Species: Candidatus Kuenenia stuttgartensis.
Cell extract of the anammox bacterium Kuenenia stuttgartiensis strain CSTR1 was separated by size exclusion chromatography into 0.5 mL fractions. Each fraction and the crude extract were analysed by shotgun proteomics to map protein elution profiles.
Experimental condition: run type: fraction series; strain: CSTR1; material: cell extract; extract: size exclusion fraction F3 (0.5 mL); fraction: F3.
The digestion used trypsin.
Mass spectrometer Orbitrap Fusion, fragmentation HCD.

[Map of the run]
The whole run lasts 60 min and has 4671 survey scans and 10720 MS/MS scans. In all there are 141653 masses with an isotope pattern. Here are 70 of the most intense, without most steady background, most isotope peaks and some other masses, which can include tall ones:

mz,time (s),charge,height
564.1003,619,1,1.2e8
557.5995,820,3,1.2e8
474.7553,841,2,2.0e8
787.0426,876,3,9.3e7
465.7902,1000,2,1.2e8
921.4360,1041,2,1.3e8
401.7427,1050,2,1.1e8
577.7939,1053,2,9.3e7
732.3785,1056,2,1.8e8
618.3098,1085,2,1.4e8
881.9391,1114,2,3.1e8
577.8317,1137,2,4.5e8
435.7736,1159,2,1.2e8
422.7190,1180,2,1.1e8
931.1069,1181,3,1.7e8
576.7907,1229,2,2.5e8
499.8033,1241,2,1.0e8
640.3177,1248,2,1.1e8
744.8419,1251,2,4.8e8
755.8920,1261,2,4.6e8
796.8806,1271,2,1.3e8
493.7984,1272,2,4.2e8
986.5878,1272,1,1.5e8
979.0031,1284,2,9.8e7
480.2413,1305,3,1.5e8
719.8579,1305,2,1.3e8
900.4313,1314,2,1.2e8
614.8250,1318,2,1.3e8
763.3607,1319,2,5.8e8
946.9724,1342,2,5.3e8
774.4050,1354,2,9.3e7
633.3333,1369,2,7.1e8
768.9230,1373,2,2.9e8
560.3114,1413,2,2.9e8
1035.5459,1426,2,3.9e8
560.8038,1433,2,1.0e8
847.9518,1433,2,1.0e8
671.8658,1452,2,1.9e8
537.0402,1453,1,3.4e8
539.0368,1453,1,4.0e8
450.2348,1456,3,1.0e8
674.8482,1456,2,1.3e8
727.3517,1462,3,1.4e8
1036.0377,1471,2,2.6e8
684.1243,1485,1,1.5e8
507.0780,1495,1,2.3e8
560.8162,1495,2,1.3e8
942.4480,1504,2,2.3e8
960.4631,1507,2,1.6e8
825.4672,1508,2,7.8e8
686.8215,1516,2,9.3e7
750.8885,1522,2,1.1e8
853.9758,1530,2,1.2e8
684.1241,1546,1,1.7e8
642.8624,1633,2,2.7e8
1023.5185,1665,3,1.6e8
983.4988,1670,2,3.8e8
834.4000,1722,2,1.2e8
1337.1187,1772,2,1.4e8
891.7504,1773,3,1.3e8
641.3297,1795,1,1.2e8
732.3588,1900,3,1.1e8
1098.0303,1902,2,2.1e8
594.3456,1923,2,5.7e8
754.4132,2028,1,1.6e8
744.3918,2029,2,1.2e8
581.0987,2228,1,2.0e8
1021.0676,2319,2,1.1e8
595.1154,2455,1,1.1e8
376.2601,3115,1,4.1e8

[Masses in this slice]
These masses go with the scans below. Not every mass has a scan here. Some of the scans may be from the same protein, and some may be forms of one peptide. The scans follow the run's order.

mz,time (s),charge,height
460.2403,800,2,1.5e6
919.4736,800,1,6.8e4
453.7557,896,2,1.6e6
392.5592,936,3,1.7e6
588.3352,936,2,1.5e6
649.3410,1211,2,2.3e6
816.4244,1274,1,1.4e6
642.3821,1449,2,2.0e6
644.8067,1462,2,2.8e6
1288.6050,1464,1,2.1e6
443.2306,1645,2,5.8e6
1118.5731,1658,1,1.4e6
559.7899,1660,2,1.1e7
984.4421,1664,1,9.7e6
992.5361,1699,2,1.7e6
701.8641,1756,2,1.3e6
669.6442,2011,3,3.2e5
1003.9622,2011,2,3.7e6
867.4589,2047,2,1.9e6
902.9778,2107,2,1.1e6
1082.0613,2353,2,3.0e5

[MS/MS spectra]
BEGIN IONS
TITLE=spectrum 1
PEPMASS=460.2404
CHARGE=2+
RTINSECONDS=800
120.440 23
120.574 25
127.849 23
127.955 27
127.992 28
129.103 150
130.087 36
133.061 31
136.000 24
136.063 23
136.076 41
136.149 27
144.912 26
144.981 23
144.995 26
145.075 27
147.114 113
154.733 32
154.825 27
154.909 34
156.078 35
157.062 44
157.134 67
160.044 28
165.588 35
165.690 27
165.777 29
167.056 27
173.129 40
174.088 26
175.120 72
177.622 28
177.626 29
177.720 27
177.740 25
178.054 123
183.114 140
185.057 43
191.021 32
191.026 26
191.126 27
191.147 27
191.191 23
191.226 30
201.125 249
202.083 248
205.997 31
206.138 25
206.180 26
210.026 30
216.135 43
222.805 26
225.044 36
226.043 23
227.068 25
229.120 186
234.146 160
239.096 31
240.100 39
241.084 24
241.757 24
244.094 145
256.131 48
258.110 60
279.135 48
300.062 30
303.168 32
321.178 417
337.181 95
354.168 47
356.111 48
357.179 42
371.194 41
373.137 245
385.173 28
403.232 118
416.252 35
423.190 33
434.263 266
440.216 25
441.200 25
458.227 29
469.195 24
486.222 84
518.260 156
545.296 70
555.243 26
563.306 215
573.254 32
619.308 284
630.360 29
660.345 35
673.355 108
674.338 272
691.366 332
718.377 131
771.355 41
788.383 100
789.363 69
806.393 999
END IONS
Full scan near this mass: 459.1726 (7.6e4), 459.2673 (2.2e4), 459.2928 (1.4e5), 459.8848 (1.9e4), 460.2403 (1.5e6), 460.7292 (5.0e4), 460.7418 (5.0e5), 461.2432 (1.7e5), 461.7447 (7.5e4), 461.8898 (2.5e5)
Match: IDQELSSK, probability 99%
Peak labels: y1+ +K at 147.114; y2+ +S at 234.146; y3+ +S at 321.178; y4+ +L at 434.263; y5+ +E at 563.306; y6+ +Q at 691.366; y7+ +D at 806.393; b2+ +ID at 229.120; b3+ +Q at 357.179; b4+ +E at 486.222; y1-H2O+ at 129.103; y1-NH3+ at 130.087; y2-H2O+ at 216.135; y3-H2O+ at 303.168; y4-H2O+ at 416.252; y5-H2O+ at 545.296; y6-H2O+ at 673.355; y6-NH3+ at 674.338; y6-H2O++ at 337.181; y7-H2O+ at 788.383; y7-NH3+ at 789.363; b4-NH3+ at 469.195; a2+ at 201.125; a4+ at 458.227; int(QE-H2O) at 240.100; int(DQ) at 244.094; int(QE) at 258.110; int(QEL) at 371.194; int(DQE) at 373.137

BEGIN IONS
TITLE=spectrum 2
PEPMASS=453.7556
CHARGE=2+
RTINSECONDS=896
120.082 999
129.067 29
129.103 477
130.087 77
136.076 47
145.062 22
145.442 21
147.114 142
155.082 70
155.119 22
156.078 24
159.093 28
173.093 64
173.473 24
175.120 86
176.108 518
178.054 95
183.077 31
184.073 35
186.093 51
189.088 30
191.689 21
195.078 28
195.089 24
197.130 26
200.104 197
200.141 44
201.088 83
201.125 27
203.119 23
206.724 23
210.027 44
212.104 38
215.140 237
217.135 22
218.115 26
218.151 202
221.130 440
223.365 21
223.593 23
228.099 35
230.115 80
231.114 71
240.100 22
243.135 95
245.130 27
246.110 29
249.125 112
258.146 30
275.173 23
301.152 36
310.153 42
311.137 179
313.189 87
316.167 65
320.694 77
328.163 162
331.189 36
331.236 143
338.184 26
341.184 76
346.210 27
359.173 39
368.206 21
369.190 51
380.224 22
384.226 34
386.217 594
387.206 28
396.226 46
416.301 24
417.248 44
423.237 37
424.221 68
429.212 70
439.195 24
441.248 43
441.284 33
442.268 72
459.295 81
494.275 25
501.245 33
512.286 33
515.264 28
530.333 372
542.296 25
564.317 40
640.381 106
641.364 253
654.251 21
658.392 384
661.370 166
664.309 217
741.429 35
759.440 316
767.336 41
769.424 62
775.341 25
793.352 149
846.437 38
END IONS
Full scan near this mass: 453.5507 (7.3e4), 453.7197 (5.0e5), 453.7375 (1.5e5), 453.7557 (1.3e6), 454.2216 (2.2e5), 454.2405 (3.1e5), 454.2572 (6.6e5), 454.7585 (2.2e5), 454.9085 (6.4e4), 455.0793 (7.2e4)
Match: FTQAQIAK, probability 99%
Peak labels: y1+ +K at 147.114; y2+ +A at 218.151; y3+ +I at 331.236; y4+ +Q at 459.295; y5+ +A at 530.333; y6+ +Q at 658.392; y7+ +T at 759.440; y7++ at 380.224; b2+ +FT at 249.125; y1-H2O+ at 129.103; y1-NH3+ at 130.087; y2-H2O+ at 200.141; y2-NH3+ at 201.125; y4-H2O+ at 441.284; y4-NH3+ at 442.268; y6-NH3+ at 641.364; y7-H2O+ at 741.429; b2-H2O+ at 231.114; b3-H2O+ at 359.173; a2+ at 221.130; int(TQA) at 301.152; int(AQI) at 313.189; int(QAQ) at 328.163; int(AQIA) at 384.226; int(TQAQ) at 429.212; int(QAQI) at 441.248; imm. F at 120.082

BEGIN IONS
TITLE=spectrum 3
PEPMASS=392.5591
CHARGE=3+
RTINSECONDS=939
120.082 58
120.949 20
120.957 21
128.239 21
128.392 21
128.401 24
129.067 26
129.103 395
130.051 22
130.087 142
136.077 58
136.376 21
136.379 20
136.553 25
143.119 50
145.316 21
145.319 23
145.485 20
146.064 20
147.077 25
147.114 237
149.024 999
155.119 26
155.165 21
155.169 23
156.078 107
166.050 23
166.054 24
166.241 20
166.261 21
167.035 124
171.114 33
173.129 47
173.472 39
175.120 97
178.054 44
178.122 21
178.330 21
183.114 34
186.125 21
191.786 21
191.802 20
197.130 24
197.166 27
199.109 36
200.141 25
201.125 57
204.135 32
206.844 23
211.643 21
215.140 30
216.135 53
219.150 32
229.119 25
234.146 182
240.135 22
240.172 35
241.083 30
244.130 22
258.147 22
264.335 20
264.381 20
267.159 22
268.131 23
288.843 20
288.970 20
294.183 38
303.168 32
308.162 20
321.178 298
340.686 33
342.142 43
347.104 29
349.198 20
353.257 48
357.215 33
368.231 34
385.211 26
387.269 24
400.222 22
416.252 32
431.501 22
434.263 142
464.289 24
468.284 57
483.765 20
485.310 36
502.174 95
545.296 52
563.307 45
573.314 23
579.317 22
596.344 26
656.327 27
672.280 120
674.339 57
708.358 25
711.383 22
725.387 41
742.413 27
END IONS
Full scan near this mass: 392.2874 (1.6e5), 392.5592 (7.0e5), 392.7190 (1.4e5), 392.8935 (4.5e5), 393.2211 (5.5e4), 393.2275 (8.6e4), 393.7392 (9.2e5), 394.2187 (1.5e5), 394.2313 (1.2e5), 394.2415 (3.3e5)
Against scan 1, the neutral mass is about 256.19 Da heavier. Shared peaks include that scan's y1+, y2+, y3+, y4+ and y5+. Shifted by that mass: scan 1's b2+ to 485.310 (b4+ here), b4+ to 742.413 (b6+ here).
Match: KKIDQELSSK, probability 99%
Peak labels: y1+ +K at 147.114; y2+ +S at 234.146; y3+ +S at 321.178; y4+ +L at 434.263; y5+ +E at 563.307; b2++ +KK at 129.103; b4+ +ID at 485.310; b6+ +QE at 742.413; y1-NH3+ at 130.087; y2-H2O+ at 216.135; y3-H2O+ at 303.168; y4-H2O+ at 416.252; y5-H2O+ at 545.296; y6-NH3+ at 674.339; b2-NH3+ at 240.172; b3-NH3+ at 353.257; b4-NH3+ at 468.284; b5-NH3+ at 596.344; b6-NH3+ at 725.387; int(KID) at 357.215

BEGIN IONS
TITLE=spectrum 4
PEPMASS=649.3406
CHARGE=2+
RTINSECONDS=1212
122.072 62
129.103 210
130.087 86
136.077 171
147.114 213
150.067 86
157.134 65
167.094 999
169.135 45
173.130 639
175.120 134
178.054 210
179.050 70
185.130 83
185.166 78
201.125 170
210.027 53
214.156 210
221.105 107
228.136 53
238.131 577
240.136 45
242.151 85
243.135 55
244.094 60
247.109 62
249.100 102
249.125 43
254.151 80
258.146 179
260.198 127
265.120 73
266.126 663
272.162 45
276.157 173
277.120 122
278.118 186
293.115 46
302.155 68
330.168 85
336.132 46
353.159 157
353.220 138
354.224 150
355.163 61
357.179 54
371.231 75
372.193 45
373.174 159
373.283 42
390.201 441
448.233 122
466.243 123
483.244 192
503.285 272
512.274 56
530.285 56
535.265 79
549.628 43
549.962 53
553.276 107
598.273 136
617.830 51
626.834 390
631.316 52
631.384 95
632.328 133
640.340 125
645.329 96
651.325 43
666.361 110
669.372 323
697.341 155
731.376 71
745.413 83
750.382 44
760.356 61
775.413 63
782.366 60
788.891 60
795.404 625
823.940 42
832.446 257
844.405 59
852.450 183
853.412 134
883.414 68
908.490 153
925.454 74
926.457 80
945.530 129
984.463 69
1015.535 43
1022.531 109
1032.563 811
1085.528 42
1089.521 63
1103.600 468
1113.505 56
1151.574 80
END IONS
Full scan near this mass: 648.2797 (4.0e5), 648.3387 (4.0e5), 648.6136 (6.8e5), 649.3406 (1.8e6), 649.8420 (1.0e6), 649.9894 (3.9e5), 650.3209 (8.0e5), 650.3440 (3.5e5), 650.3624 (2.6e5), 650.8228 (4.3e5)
Match: H[Carbamidomethyl]ASISLEINEK, probability 50%; or [Carbamidomethyl]-HASISLEINEK, probability 40%
The doubt is over which residue is modified.
Peak labels (top candidate): y1+ +K at 147.114; y2+ +E at 276.157; y3+ +N at 390.201; y4+ +I at 503.285; y5+ +E at 632.328; y6+ +L at 745.413; y7+ +S at 832.446; y8+ +I at 945.530; y9+ +S at 1032.563; y10+ +A at 1103.600; b2+ +H[Carbamidomethyl]A at 266.126; b3+ +S at 353.159; b4+ +I at 466.243; b5+ +S at 553.276; b6+ +L at 666.361; b7+ +E at 795.404; b8+ +I at 908.490; b9+ +N at 1022.531; b10+ +E at 1151.574; y1-H2O+ at 129.103; y1-NH3+ at 130.087; y2-H2O+ at 258.146; y3-H2O+ at 372.193; y3-NH3+ at 373.174; y9-NH3+ at 1015.535; b4-H2O+ at 448.233; b5-H2O+ at 535.265; a1+ at 167.094; a2+ at 238.131; parent-H2O++ at 640.340; int(SI-CO) at 173.130; int(SI) at 201.125; int(IN) at 228.136; int(LE) at 243.135; int(NE) at 244.094; int(ASI-H2O) at 254.151; int(ASI) at 272.162; int(SLE) at 330.168; int(EIN) at 357.179

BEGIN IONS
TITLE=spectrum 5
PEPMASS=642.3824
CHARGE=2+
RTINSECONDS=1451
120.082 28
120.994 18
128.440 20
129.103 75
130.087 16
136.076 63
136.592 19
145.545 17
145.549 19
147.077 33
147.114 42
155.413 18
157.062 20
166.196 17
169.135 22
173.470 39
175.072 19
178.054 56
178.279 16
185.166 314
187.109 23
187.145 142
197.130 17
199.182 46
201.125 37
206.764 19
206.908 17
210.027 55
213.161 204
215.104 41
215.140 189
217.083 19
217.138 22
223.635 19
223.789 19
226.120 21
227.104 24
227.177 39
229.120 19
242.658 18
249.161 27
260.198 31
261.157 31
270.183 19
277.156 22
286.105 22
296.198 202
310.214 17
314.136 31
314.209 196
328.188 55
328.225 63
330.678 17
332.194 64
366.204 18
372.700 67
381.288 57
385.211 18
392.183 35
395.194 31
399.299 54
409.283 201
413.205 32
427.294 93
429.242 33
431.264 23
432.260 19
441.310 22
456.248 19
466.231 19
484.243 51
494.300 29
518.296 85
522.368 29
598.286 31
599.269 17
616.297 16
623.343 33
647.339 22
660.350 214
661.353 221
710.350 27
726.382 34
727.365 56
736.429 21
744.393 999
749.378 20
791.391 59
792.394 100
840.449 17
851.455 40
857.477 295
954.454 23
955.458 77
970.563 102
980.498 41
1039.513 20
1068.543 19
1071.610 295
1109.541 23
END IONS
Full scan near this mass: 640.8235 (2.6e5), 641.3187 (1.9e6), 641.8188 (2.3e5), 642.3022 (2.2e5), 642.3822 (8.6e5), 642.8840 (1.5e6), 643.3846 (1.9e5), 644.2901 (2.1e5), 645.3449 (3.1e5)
Match: LVTIIPESVANK, probability 99%
Peak labels: y1+ +K at 147.114; y2+ +N at 261.157; y3+ +A at 332.194; y4+ +V at 431.264; y5+ +S at 518.296; y6+ +E at 647.339; y7+ +P at 744.393; y7++ at 372.700; y8+ +I at 857.477; y8++ at 429.242; y9+ +I at 970.563; y10+ +T at 1071.610; b2+ +LV at 213.161; b3+ +T at 314.209; b4+ +I at 427.294; y1-H2O+ at 129.103; y1-NH3+ at 130.087; y7-H2O+ at 726.382; y7-NH3+ at 727.365; y8-NH3+ at 840.449; b3-H2O+ at 296.198; b4-H2O+ at 409.283; b5-H2O+ at 522.368; a2+ at 185.166; a4+ at 399.299; int(SV) at 187.109; int(TI-CO) at 187.145; int(TI-H2O) at 197.130; int(II-CO) at 199.182; int(VT) at 201.125; int(TI) at 215.140; int(ES) at 217.083; int(PE) at 227.104; int(II) at 227.177; int(TII-H2O) at 310.214; int(PES) at 314.136; int(TII) at 328.225; int(PESV) at 413.205; int(PESVA) at 484.243; int(PESVAN) at 598.286

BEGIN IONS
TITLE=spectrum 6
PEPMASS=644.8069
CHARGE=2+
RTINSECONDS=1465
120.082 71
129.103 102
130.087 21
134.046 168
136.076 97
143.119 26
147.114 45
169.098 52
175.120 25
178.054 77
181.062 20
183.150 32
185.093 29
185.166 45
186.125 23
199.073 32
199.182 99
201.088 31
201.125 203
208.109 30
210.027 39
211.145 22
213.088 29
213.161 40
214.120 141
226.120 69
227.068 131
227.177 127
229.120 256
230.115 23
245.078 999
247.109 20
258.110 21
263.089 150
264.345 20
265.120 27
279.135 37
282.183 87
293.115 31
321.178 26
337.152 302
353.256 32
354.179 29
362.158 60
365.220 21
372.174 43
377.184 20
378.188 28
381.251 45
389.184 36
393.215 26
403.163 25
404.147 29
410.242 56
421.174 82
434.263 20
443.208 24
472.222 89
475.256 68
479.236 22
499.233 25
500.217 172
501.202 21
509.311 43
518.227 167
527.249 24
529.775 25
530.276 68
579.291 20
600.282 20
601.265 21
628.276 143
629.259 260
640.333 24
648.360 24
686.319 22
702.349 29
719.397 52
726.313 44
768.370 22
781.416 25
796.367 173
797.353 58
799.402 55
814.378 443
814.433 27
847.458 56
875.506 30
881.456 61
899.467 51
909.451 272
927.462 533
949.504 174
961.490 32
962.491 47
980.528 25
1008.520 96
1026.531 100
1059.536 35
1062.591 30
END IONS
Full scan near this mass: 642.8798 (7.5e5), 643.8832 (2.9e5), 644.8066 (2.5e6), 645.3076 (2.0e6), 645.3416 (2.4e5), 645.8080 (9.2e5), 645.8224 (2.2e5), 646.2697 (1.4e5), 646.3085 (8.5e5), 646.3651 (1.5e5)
Match: QPQYEPALVED, probability 99%
Peak labels: y1+ +D at 134.046; y2+ +E at 263.089; y3+ +V at 362.158; b2+ +QP at 226.120; b3+ +Q at 354.179; b7+ at 814.378; b8+ +L at 927.462; b9+ +V at 1026.531; y2-H2O+ at 245.078; b2-H2O+ at 208.109; b3-NH3+ at 337.152; b4-H2O+ at 499.233; b4-NH3+ at 500.217; b5-H2O+ at 628.276; b5-NH3+ at 629.259; b6-NH3+ at 726.313; b7-H2O+ at 796.367; b7-NH3+ at 797.353; b8-H2O+ at 909.451; b9-H2O+ at 1008.520; a8+ at 899.467; int(PA) at 169.098; int(LV-CO) at 185.166; int(VE-CO) at 201.125; int(LV) at 213.161; int(VE) at 229.120; int(YE-CO) at 265.120; int(PAL) at 282.183; int(YE) at 293.115; int(PALV) at 381.251; int(PQY) at 389.184; int(QYE-H2O) at 403.163; int(QYE) at 421.174; int(PQYE) at 518.227; int(PQYEPA) at 686.319; imm. Y at 136.076

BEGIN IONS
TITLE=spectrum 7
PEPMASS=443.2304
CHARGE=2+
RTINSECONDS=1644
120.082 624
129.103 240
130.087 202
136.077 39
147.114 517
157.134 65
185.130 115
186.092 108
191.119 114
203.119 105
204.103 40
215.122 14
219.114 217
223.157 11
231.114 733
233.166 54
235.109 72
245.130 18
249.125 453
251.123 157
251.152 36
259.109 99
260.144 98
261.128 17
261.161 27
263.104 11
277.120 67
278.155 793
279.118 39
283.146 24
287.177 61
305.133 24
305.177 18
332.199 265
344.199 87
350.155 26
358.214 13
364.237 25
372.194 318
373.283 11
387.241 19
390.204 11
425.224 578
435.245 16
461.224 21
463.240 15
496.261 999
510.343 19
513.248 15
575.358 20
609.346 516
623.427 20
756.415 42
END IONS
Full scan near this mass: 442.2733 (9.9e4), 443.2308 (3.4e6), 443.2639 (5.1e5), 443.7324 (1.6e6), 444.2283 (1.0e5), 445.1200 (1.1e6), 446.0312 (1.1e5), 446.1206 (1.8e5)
Match: EFLAFMK, probability 99%
Peak labels: y1+ +K at 147.114; y2+ +M at 278.155; y3+ +F at 425.224; y4+ +A at 496.261; y5+ +L at 609.346; y5++ at 305.177; y6+ +F at 756.415; b2+ +EF at 277.120; b3+ +L at 390.204; y1-H2O+ at 129.103; y1-NH3+ at 130.087; y2-H2O+ at 260.144; y2-NH3+ at 261.128; b2-H2O+ at 259.109; b3-H2O+ at 372.194; a2+ at 249.125; int(LA-CO) at 157.134; int(LA) at 185.130; int(AF-CO) at 191.119; int(AF) at 219.114; int(FL-CO) at 233.166; int(FM-CO) at 251.123; int(FL) at 261.161; int(FM) at 279.118; int(FLA) at 332.199; int(AFM) at 350.155; int(LAFM) at 463.240; imm. F at 120.082

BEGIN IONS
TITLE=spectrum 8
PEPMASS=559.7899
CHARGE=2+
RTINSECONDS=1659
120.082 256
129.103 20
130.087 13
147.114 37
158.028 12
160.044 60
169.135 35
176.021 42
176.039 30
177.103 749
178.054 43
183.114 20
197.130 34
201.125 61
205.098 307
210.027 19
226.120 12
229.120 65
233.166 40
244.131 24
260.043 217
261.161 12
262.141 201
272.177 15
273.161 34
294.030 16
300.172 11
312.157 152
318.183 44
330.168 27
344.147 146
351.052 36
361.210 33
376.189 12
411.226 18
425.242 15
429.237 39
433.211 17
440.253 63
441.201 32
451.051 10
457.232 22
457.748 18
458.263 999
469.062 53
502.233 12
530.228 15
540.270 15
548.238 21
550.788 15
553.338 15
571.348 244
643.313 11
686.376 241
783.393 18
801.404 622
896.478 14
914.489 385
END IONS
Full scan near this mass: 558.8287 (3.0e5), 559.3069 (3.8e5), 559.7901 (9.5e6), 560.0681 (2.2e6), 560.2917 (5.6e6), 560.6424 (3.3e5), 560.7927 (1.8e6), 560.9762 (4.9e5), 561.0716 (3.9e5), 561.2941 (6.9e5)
Match: GFLDDIPVDK, probability 99%
Peak labels: y1+ +K at 147.114; y2+ +D at 262.141; y3+ +V at 361.210; y4+ +P at 458.263; y5+ +I at 571.348; y6+ +D at 686.376; y7+ +D at 801.404; y8+ +L at 914.489; y8++ at 457.748; b2+ +GF at 205.098; b3+ +L at 318.183; b4+ +D at 433.211; b5+ +D at 548.238; y1-H2O+ at 129.103; y1-NH3+ at 130.087; y2-H2O+ at 244.131; y4-H2O+ at 440.253; y5-H2O+ at 553.338; y7-H2O+ at 783.393; y8-H2O+ at 896.478; b3-H2O+ at 300.172; b5-H2O+ at 530.228; b6-H2O+ at 643.313; a2+ at 177.103; parent-H2O++ at 550.788; int(PV-CO) at 169.135; int(PV) at 197.130; int(LD-CO) at 201.125; int(LD) at 229.120; int(FL-CO) at 233.166; int(FL) at 261.161; int(PVD) at 312.157; int(LDD) at 344.147; int(FLD) at 376.189; int(DIPV) at 425.242; int(DDIP) at 441.201; int(LDDI) at 457.232; imm. F at 120.082

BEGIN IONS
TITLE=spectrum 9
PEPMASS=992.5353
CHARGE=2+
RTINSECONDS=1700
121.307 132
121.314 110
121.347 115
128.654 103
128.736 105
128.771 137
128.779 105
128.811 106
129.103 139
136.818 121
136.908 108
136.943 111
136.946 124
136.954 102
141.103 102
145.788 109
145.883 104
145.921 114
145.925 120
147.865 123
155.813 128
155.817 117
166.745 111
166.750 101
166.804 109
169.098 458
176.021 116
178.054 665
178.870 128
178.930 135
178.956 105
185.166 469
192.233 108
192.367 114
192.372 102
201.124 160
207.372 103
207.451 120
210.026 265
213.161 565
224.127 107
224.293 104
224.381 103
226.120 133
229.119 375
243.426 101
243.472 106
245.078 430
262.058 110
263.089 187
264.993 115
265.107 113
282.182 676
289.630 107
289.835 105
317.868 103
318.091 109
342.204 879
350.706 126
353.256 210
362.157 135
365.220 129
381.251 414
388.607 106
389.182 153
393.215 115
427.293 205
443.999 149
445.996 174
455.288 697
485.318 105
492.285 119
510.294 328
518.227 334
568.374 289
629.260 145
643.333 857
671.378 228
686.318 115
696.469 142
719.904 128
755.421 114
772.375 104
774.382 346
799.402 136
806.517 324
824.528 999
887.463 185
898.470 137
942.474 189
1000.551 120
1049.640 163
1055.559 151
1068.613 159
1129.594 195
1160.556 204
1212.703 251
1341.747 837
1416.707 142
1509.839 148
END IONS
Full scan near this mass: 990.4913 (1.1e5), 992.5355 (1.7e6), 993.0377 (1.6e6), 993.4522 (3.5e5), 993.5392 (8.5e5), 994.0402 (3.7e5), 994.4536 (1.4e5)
Against scan 6, the neutral mass is about 695.46 Da heavier. Recurring here: scan 6's y2+ and y3+. Moved by the same mass: scan 6's b3+ to 1049.640 (b9+ here), b7+ to 1509.839 (b13+ here).
Match: LVEILKQPQYEPALVED, probability 99%
Peak labels: y2+ +ED at 263.089; y3+ +V at 362.157; y6+ +PAL at 643.333; y7+ +E at 772.375; y10+ +PQY at 1160.556; y12+ +KQ at 1416.707; b2+ +LV at 213.161; b3+ +E at 342.204; b4+ +I at 455.288; b5+ +L at 568.374; b6+ +K at 696.469; b7+ +Q at 824.528; b9+ +PQ at 1049.640; b10+ +Y at 1212.703; b11+ +E at 1341.747; b11++ at 671.378; b12++ +P at 719.904; b13+ +A at 1509.839; b13++ at 755.421; y2-H2O+ at 245.078; b7-H2O+ at 806.517; a2+ at 185.166; a4+ at 427.293; int(PAL) at 282.182; int(PALV) at 381.251; int(PQY) at 389.182; int(PALVE) at 510.294; int(PQYE) at 518.227; int(PQYEPA) at 686.318

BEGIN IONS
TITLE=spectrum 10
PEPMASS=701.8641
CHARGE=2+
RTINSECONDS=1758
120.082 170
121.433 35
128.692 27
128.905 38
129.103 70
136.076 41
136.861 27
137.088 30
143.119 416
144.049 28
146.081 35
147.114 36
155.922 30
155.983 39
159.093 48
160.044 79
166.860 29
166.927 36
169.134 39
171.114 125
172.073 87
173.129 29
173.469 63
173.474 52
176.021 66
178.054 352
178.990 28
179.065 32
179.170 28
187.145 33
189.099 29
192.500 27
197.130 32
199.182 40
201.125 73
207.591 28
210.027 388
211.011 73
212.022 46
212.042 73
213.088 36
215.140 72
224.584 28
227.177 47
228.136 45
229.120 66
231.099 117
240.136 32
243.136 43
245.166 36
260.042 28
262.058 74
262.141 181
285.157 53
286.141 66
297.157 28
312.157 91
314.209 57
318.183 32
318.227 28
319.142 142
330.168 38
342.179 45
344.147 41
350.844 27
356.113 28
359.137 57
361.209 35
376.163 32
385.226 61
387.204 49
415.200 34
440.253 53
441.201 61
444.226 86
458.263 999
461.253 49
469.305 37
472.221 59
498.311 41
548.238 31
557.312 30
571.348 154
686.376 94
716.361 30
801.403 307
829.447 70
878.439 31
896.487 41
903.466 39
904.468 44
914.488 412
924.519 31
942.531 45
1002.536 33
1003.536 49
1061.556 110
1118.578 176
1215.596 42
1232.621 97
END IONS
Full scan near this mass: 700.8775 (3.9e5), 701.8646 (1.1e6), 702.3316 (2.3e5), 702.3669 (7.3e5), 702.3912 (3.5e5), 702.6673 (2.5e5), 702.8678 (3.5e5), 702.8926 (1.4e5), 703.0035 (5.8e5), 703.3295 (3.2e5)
Compared with scan 8, this peptide measures about 284.15 Da heavier. Shared peaks include that scan's y1+, y2+, y3+, y4+, y5+, y6+, y7+ and y8+.
Match: GINGFLDDIPVDK, probability 99%
Peak labels: y1+ +K at 147.114; y2+ +D at 262.141; y3+ +V at 361.209; y4+ +P at 458.263; y5+ +I at 571.348; y6+ +D at 686.376; y7+ +D at 801.403; y8+ +L at 914.488; y9+ +F at 1061.556; y10+ +G at 1118.578; y11+ +N at 1232.621; b2+ +GI at 171.114; b3+ +N at 285.157; b4+ +G at 342.179; y1-H2O+ at 129.103; y4-H2O+ at 440.253; y11-NH3+ at 1215.596; b5-NH3+ at 472.221; a2+ at 143.119; int(PV-CO) at 169.134; int(NG) at 172.073; int(PV) at 197.130; int(LD-CO) at 201.125; int(IN) at 228.136; int(LD) at 229.120; int(PVD) at 312.157; int(GFL) at 318.183; int(NGF) at 319.142; int(LDD) at 344.147; int(DDIP) at 441.201; imm. F at 120.082

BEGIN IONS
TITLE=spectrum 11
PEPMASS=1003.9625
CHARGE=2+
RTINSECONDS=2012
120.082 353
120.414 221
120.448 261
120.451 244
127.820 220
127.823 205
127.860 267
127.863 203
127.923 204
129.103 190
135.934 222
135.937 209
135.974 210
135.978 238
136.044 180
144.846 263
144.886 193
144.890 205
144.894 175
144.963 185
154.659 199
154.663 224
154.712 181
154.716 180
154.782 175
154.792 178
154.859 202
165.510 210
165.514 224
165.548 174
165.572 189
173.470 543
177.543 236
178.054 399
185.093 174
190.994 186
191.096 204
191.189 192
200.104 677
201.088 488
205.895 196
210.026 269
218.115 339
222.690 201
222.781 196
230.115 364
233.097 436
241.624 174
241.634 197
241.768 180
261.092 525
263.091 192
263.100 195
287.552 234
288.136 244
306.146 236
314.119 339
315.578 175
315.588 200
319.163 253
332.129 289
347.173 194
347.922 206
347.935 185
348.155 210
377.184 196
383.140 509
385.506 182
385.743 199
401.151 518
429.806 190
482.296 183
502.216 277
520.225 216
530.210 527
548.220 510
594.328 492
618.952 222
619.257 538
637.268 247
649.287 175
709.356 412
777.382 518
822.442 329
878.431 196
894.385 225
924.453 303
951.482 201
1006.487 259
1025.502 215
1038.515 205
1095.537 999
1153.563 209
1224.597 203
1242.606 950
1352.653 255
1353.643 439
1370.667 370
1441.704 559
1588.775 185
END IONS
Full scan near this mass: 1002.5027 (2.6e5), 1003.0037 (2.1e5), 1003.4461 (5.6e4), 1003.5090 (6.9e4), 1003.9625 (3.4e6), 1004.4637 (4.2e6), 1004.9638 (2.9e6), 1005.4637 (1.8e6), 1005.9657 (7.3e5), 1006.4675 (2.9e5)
Match: EMASFAQFGSELDKFTQA, probability 99%
Peak labels: y2+ +QA at 218.115; y3+ +T at 319.163; y5+ +KF at 594.328; y6+ +D at 709.356; y7+ +L at 822.442; y8+ +E at 951.482; y9+ +S at 1038.515; y10+ +G at 1095.537; y11+ +F at 1242.606; y12+ +Q at 1370.667; y13+ +A at 1441.704; y14+ +F at 1588.775; b2+ +EM at 261.092; b3+ +A at 332.129; b6+ +SFA at 637.268; y2-H2O+ at 200.104; y2-NH3+ at 201.088; y11-H2O+ at 1224.597; y12-H2O+ at 1352.653; y12-NH3+ at 1353.643; b3-H2O+ at 314.119; b4-H2O+ at 401.151; b5-H2O+ at 548.220; b6-H2O+ at 619.257; b8-H2O+ at 894.385; a2+ at 233.097; int(ASF-H2O) at 288.136; int(ASF) at 306.146; int(FAQ) at 347.173; int(FTQ) at 377.184; imm. F at 120.082

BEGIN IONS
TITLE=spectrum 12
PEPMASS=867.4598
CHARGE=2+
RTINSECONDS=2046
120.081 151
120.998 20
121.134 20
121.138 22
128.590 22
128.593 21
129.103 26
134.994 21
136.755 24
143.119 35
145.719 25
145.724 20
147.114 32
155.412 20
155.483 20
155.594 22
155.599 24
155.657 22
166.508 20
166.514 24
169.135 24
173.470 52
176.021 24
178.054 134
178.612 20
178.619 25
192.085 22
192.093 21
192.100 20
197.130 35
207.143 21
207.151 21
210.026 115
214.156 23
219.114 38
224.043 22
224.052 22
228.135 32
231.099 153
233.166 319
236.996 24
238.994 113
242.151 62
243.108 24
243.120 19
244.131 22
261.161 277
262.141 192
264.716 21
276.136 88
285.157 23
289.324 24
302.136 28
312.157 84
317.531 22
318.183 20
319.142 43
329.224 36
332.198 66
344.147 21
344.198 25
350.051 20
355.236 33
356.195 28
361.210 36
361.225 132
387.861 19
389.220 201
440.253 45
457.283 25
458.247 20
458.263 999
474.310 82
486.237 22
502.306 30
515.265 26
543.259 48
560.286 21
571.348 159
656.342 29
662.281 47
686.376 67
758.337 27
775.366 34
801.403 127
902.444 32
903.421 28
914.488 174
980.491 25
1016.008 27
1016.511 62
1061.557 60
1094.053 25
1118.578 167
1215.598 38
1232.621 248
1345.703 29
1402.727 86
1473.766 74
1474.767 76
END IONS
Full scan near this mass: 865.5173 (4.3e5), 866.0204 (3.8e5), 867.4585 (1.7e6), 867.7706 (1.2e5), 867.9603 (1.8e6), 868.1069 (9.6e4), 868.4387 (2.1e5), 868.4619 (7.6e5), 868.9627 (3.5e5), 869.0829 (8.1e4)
Against scan 10, the neutral mass is about 331.19 Da heavier. Recurring here: scan 10's y4+, y5+, y6+, y7+, y8+, y9+, y10+ and y11+. Shifted by that mass: scan 10's b2+ to 502.306 (b5+ here).
Match: IFAGINGFLDDIPVDK, probability 99%
Peak labels: y1+ +K at 147.114; y2+ +D at 262.141; y3+ +V at 361.210; y4+ +P at 458.263; y5+ +I at 571.348; y6+ +D at 686.376; y7+ +D at 801.403; y8+ +L at 914.488; y9+ +F at 1061.557; y10+ +G at 1118.578; y11+ +N at 1232.621; y12+ +I at 1345.703; y13+ +G at 1402.727; y14+ +A at 1473.766; b2+ +IF at 261.161; b3+ +A at 332.198; b4+ +G at 389.220; b5+ +I at 502.306; y1-H2O+ at 129.103; y2-H2O+ at 244.131; y4-H2O+ at 440.253; y11-NH3+ at 1215.598; b7-NH3+ at 656.342; a2+ at 233.166; a4+ at 361.225; a5+ at 474.310; int(PV-CO) at 169.135; int(PV) at 197.130; int(FA) at 219.114; int(IN) at 228.135; int(AGI) at 242.151; int(FAG) at 276.136; int(GIN) at 285.157; int(PVD) at 312.157; int(GFL) at 318.183; int(NGF) at 319.142; int(LDD) at 344.147; int(AGIN) at 356.195; imm. F at 120.081; y14+ 13C at 1474.767

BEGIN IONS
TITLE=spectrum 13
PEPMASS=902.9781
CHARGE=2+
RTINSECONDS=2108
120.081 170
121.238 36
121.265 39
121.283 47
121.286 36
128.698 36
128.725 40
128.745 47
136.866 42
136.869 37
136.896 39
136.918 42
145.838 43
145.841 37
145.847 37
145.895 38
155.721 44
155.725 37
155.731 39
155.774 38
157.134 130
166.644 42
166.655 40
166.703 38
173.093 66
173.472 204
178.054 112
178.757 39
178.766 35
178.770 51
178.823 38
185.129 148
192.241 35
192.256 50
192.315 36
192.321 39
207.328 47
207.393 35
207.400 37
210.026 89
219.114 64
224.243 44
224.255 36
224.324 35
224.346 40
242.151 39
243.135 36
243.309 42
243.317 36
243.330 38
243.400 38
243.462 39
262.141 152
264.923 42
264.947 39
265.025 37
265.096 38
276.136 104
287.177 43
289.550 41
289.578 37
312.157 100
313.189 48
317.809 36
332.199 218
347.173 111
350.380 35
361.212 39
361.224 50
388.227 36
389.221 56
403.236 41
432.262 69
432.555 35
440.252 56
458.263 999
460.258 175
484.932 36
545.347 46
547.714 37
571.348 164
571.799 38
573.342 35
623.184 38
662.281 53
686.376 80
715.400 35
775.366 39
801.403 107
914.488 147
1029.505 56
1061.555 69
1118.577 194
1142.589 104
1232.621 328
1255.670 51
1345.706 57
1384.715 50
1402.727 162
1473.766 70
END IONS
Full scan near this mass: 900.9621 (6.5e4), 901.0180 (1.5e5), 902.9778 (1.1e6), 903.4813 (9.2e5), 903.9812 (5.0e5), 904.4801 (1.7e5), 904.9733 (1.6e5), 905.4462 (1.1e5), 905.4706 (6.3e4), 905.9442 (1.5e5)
Relative to scan 12, this peptide measures about 71.04 Da heavier. Shared peaks include that scan's y7+, y8+, y9+, y10+, y11+, y12+, y13+ and y14+. Shifted by that mass: scan 12's b2+ to 332.199 (b3+ here), b3+ to 403.236 (b4+ here), b4+ to 460.258 (b5+ here), b5+ to 573.342 (b6+ here).
Match: AIFAGINGFLDDIPVDK, probability 99%
Peak labels: y2+ +DK at 262.141; y3+ +V at 361.212; y4+ +P at 458.263; y5+ +I at 571.348; y6+ +D at 686.376; y7+ +D at 801.403; y8+ +L at 914.488; y9+ +F at 1061.555; y10+ +G at 1118.577; y11+ +N at 1232.621; y12+ +I at 1345.706; y13+ +G at 1402.727; y14+ +A at 1473.766; b2+ +AI at 185.129; b3+ +F at 332.199; b4+ +A at 403.236; b5+ +G at 460.258; b6+ +I at 573.342; y4-H2O+ at 440.252; y13-H2O+ at 1384.715; a2+ at 157.134; a5+ at 432.262; a6+ at 545.347; int(FA) at 219.114; int(AGI) at 242.151; int(FAG) at 276.136; int(PVD) at 312.157; int(IFAG) at 389.221; imm. F at 120.081

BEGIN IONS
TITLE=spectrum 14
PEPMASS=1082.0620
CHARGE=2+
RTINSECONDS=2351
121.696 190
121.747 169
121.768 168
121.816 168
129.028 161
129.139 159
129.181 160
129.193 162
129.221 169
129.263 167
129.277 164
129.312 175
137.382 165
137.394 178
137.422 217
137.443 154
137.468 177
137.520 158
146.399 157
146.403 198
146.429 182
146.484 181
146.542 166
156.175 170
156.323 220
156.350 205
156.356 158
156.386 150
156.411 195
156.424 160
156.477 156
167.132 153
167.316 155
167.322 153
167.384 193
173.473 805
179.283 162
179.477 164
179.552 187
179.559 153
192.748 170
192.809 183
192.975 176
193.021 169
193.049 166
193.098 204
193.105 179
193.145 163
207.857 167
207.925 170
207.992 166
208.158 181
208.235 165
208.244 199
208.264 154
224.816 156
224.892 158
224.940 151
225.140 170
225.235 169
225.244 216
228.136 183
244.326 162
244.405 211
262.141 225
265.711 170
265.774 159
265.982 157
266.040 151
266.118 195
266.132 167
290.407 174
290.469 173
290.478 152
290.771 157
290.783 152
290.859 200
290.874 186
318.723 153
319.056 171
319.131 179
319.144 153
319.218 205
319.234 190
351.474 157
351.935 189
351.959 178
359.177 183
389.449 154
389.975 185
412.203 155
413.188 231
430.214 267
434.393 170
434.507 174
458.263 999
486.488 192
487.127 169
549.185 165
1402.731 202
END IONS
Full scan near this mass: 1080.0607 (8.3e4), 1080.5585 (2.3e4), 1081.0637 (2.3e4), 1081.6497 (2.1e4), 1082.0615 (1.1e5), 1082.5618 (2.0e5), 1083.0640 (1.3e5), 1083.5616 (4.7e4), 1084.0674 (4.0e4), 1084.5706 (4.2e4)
Match: QVMAIFAGINGFLDDIPVDK, probability 45%; or other, probability 55%
Peak labels: y2+ +DK at 262.141; y4+ +PV at 458.263; y13+ at 1402.731; b2+ +QV at 228.136; b3+ +M at 359.177; b4+ +A at 430.214; b4-H2O+ at 412.203; b4-NH3+ at 413.188

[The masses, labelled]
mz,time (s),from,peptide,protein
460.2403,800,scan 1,IDQELSSK,atpA
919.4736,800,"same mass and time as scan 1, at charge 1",IDQELSSK,atpA
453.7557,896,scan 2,FTQAQIAK,atpA
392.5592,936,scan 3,KKIDQELSSK,atpA
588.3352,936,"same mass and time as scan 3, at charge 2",KKIDQELSSK,atpA
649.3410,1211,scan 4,H[Carbamidomethyl]ASISLEINEK (site uncertain),atpA
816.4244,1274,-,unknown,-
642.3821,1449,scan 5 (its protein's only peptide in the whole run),LVTIIPESVANK,Colicin V production protein (Q1Q1I9) (rests on one peptide)
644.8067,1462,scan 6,QPQYEPALVED,atpA
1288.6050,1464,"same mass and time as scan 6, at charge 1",QPQYEPALVED,atpA
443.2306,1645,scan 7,EFLAFMK,atpA
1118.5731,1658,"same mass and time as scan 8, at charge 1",GFLDDIPVDK,atpA
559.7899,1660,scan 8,GFLDDIPVDK,atpA
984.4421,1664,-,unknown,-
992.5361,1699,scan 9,LVEILKQPQYEPALVED,atpA
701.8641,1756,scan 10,GINGFLDDIPVDK,atpA
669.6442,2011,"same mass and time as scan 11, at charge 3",EMASFAQFGSELDKFTQA,atpA
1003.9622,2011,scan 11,EMASFAQFGSELDKFTQA,atpA
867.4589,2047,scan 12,IFAGINGFLDDIPVDK,atpA
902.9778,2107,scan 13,AIFAGINGFLDDIPVDK,atpA
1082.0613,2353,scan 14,QVMAIFAGINGFLDDIPVDK (only a guess),"atpA, if the peptide is right"

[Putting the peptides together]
- Scans 1, 2, 3, 4, 6, 7, 8, 9, 10, 11, 12 and 13: 12 peptides of ATP synthase subunit alpha (atpA, Q1Q3H2, Kuenenia stuttgartiensis). These scans cover residues 391-412, 416-432, 436-452, 459-465 and 468-488 of its 504 residues. Scan 14 may belong here too.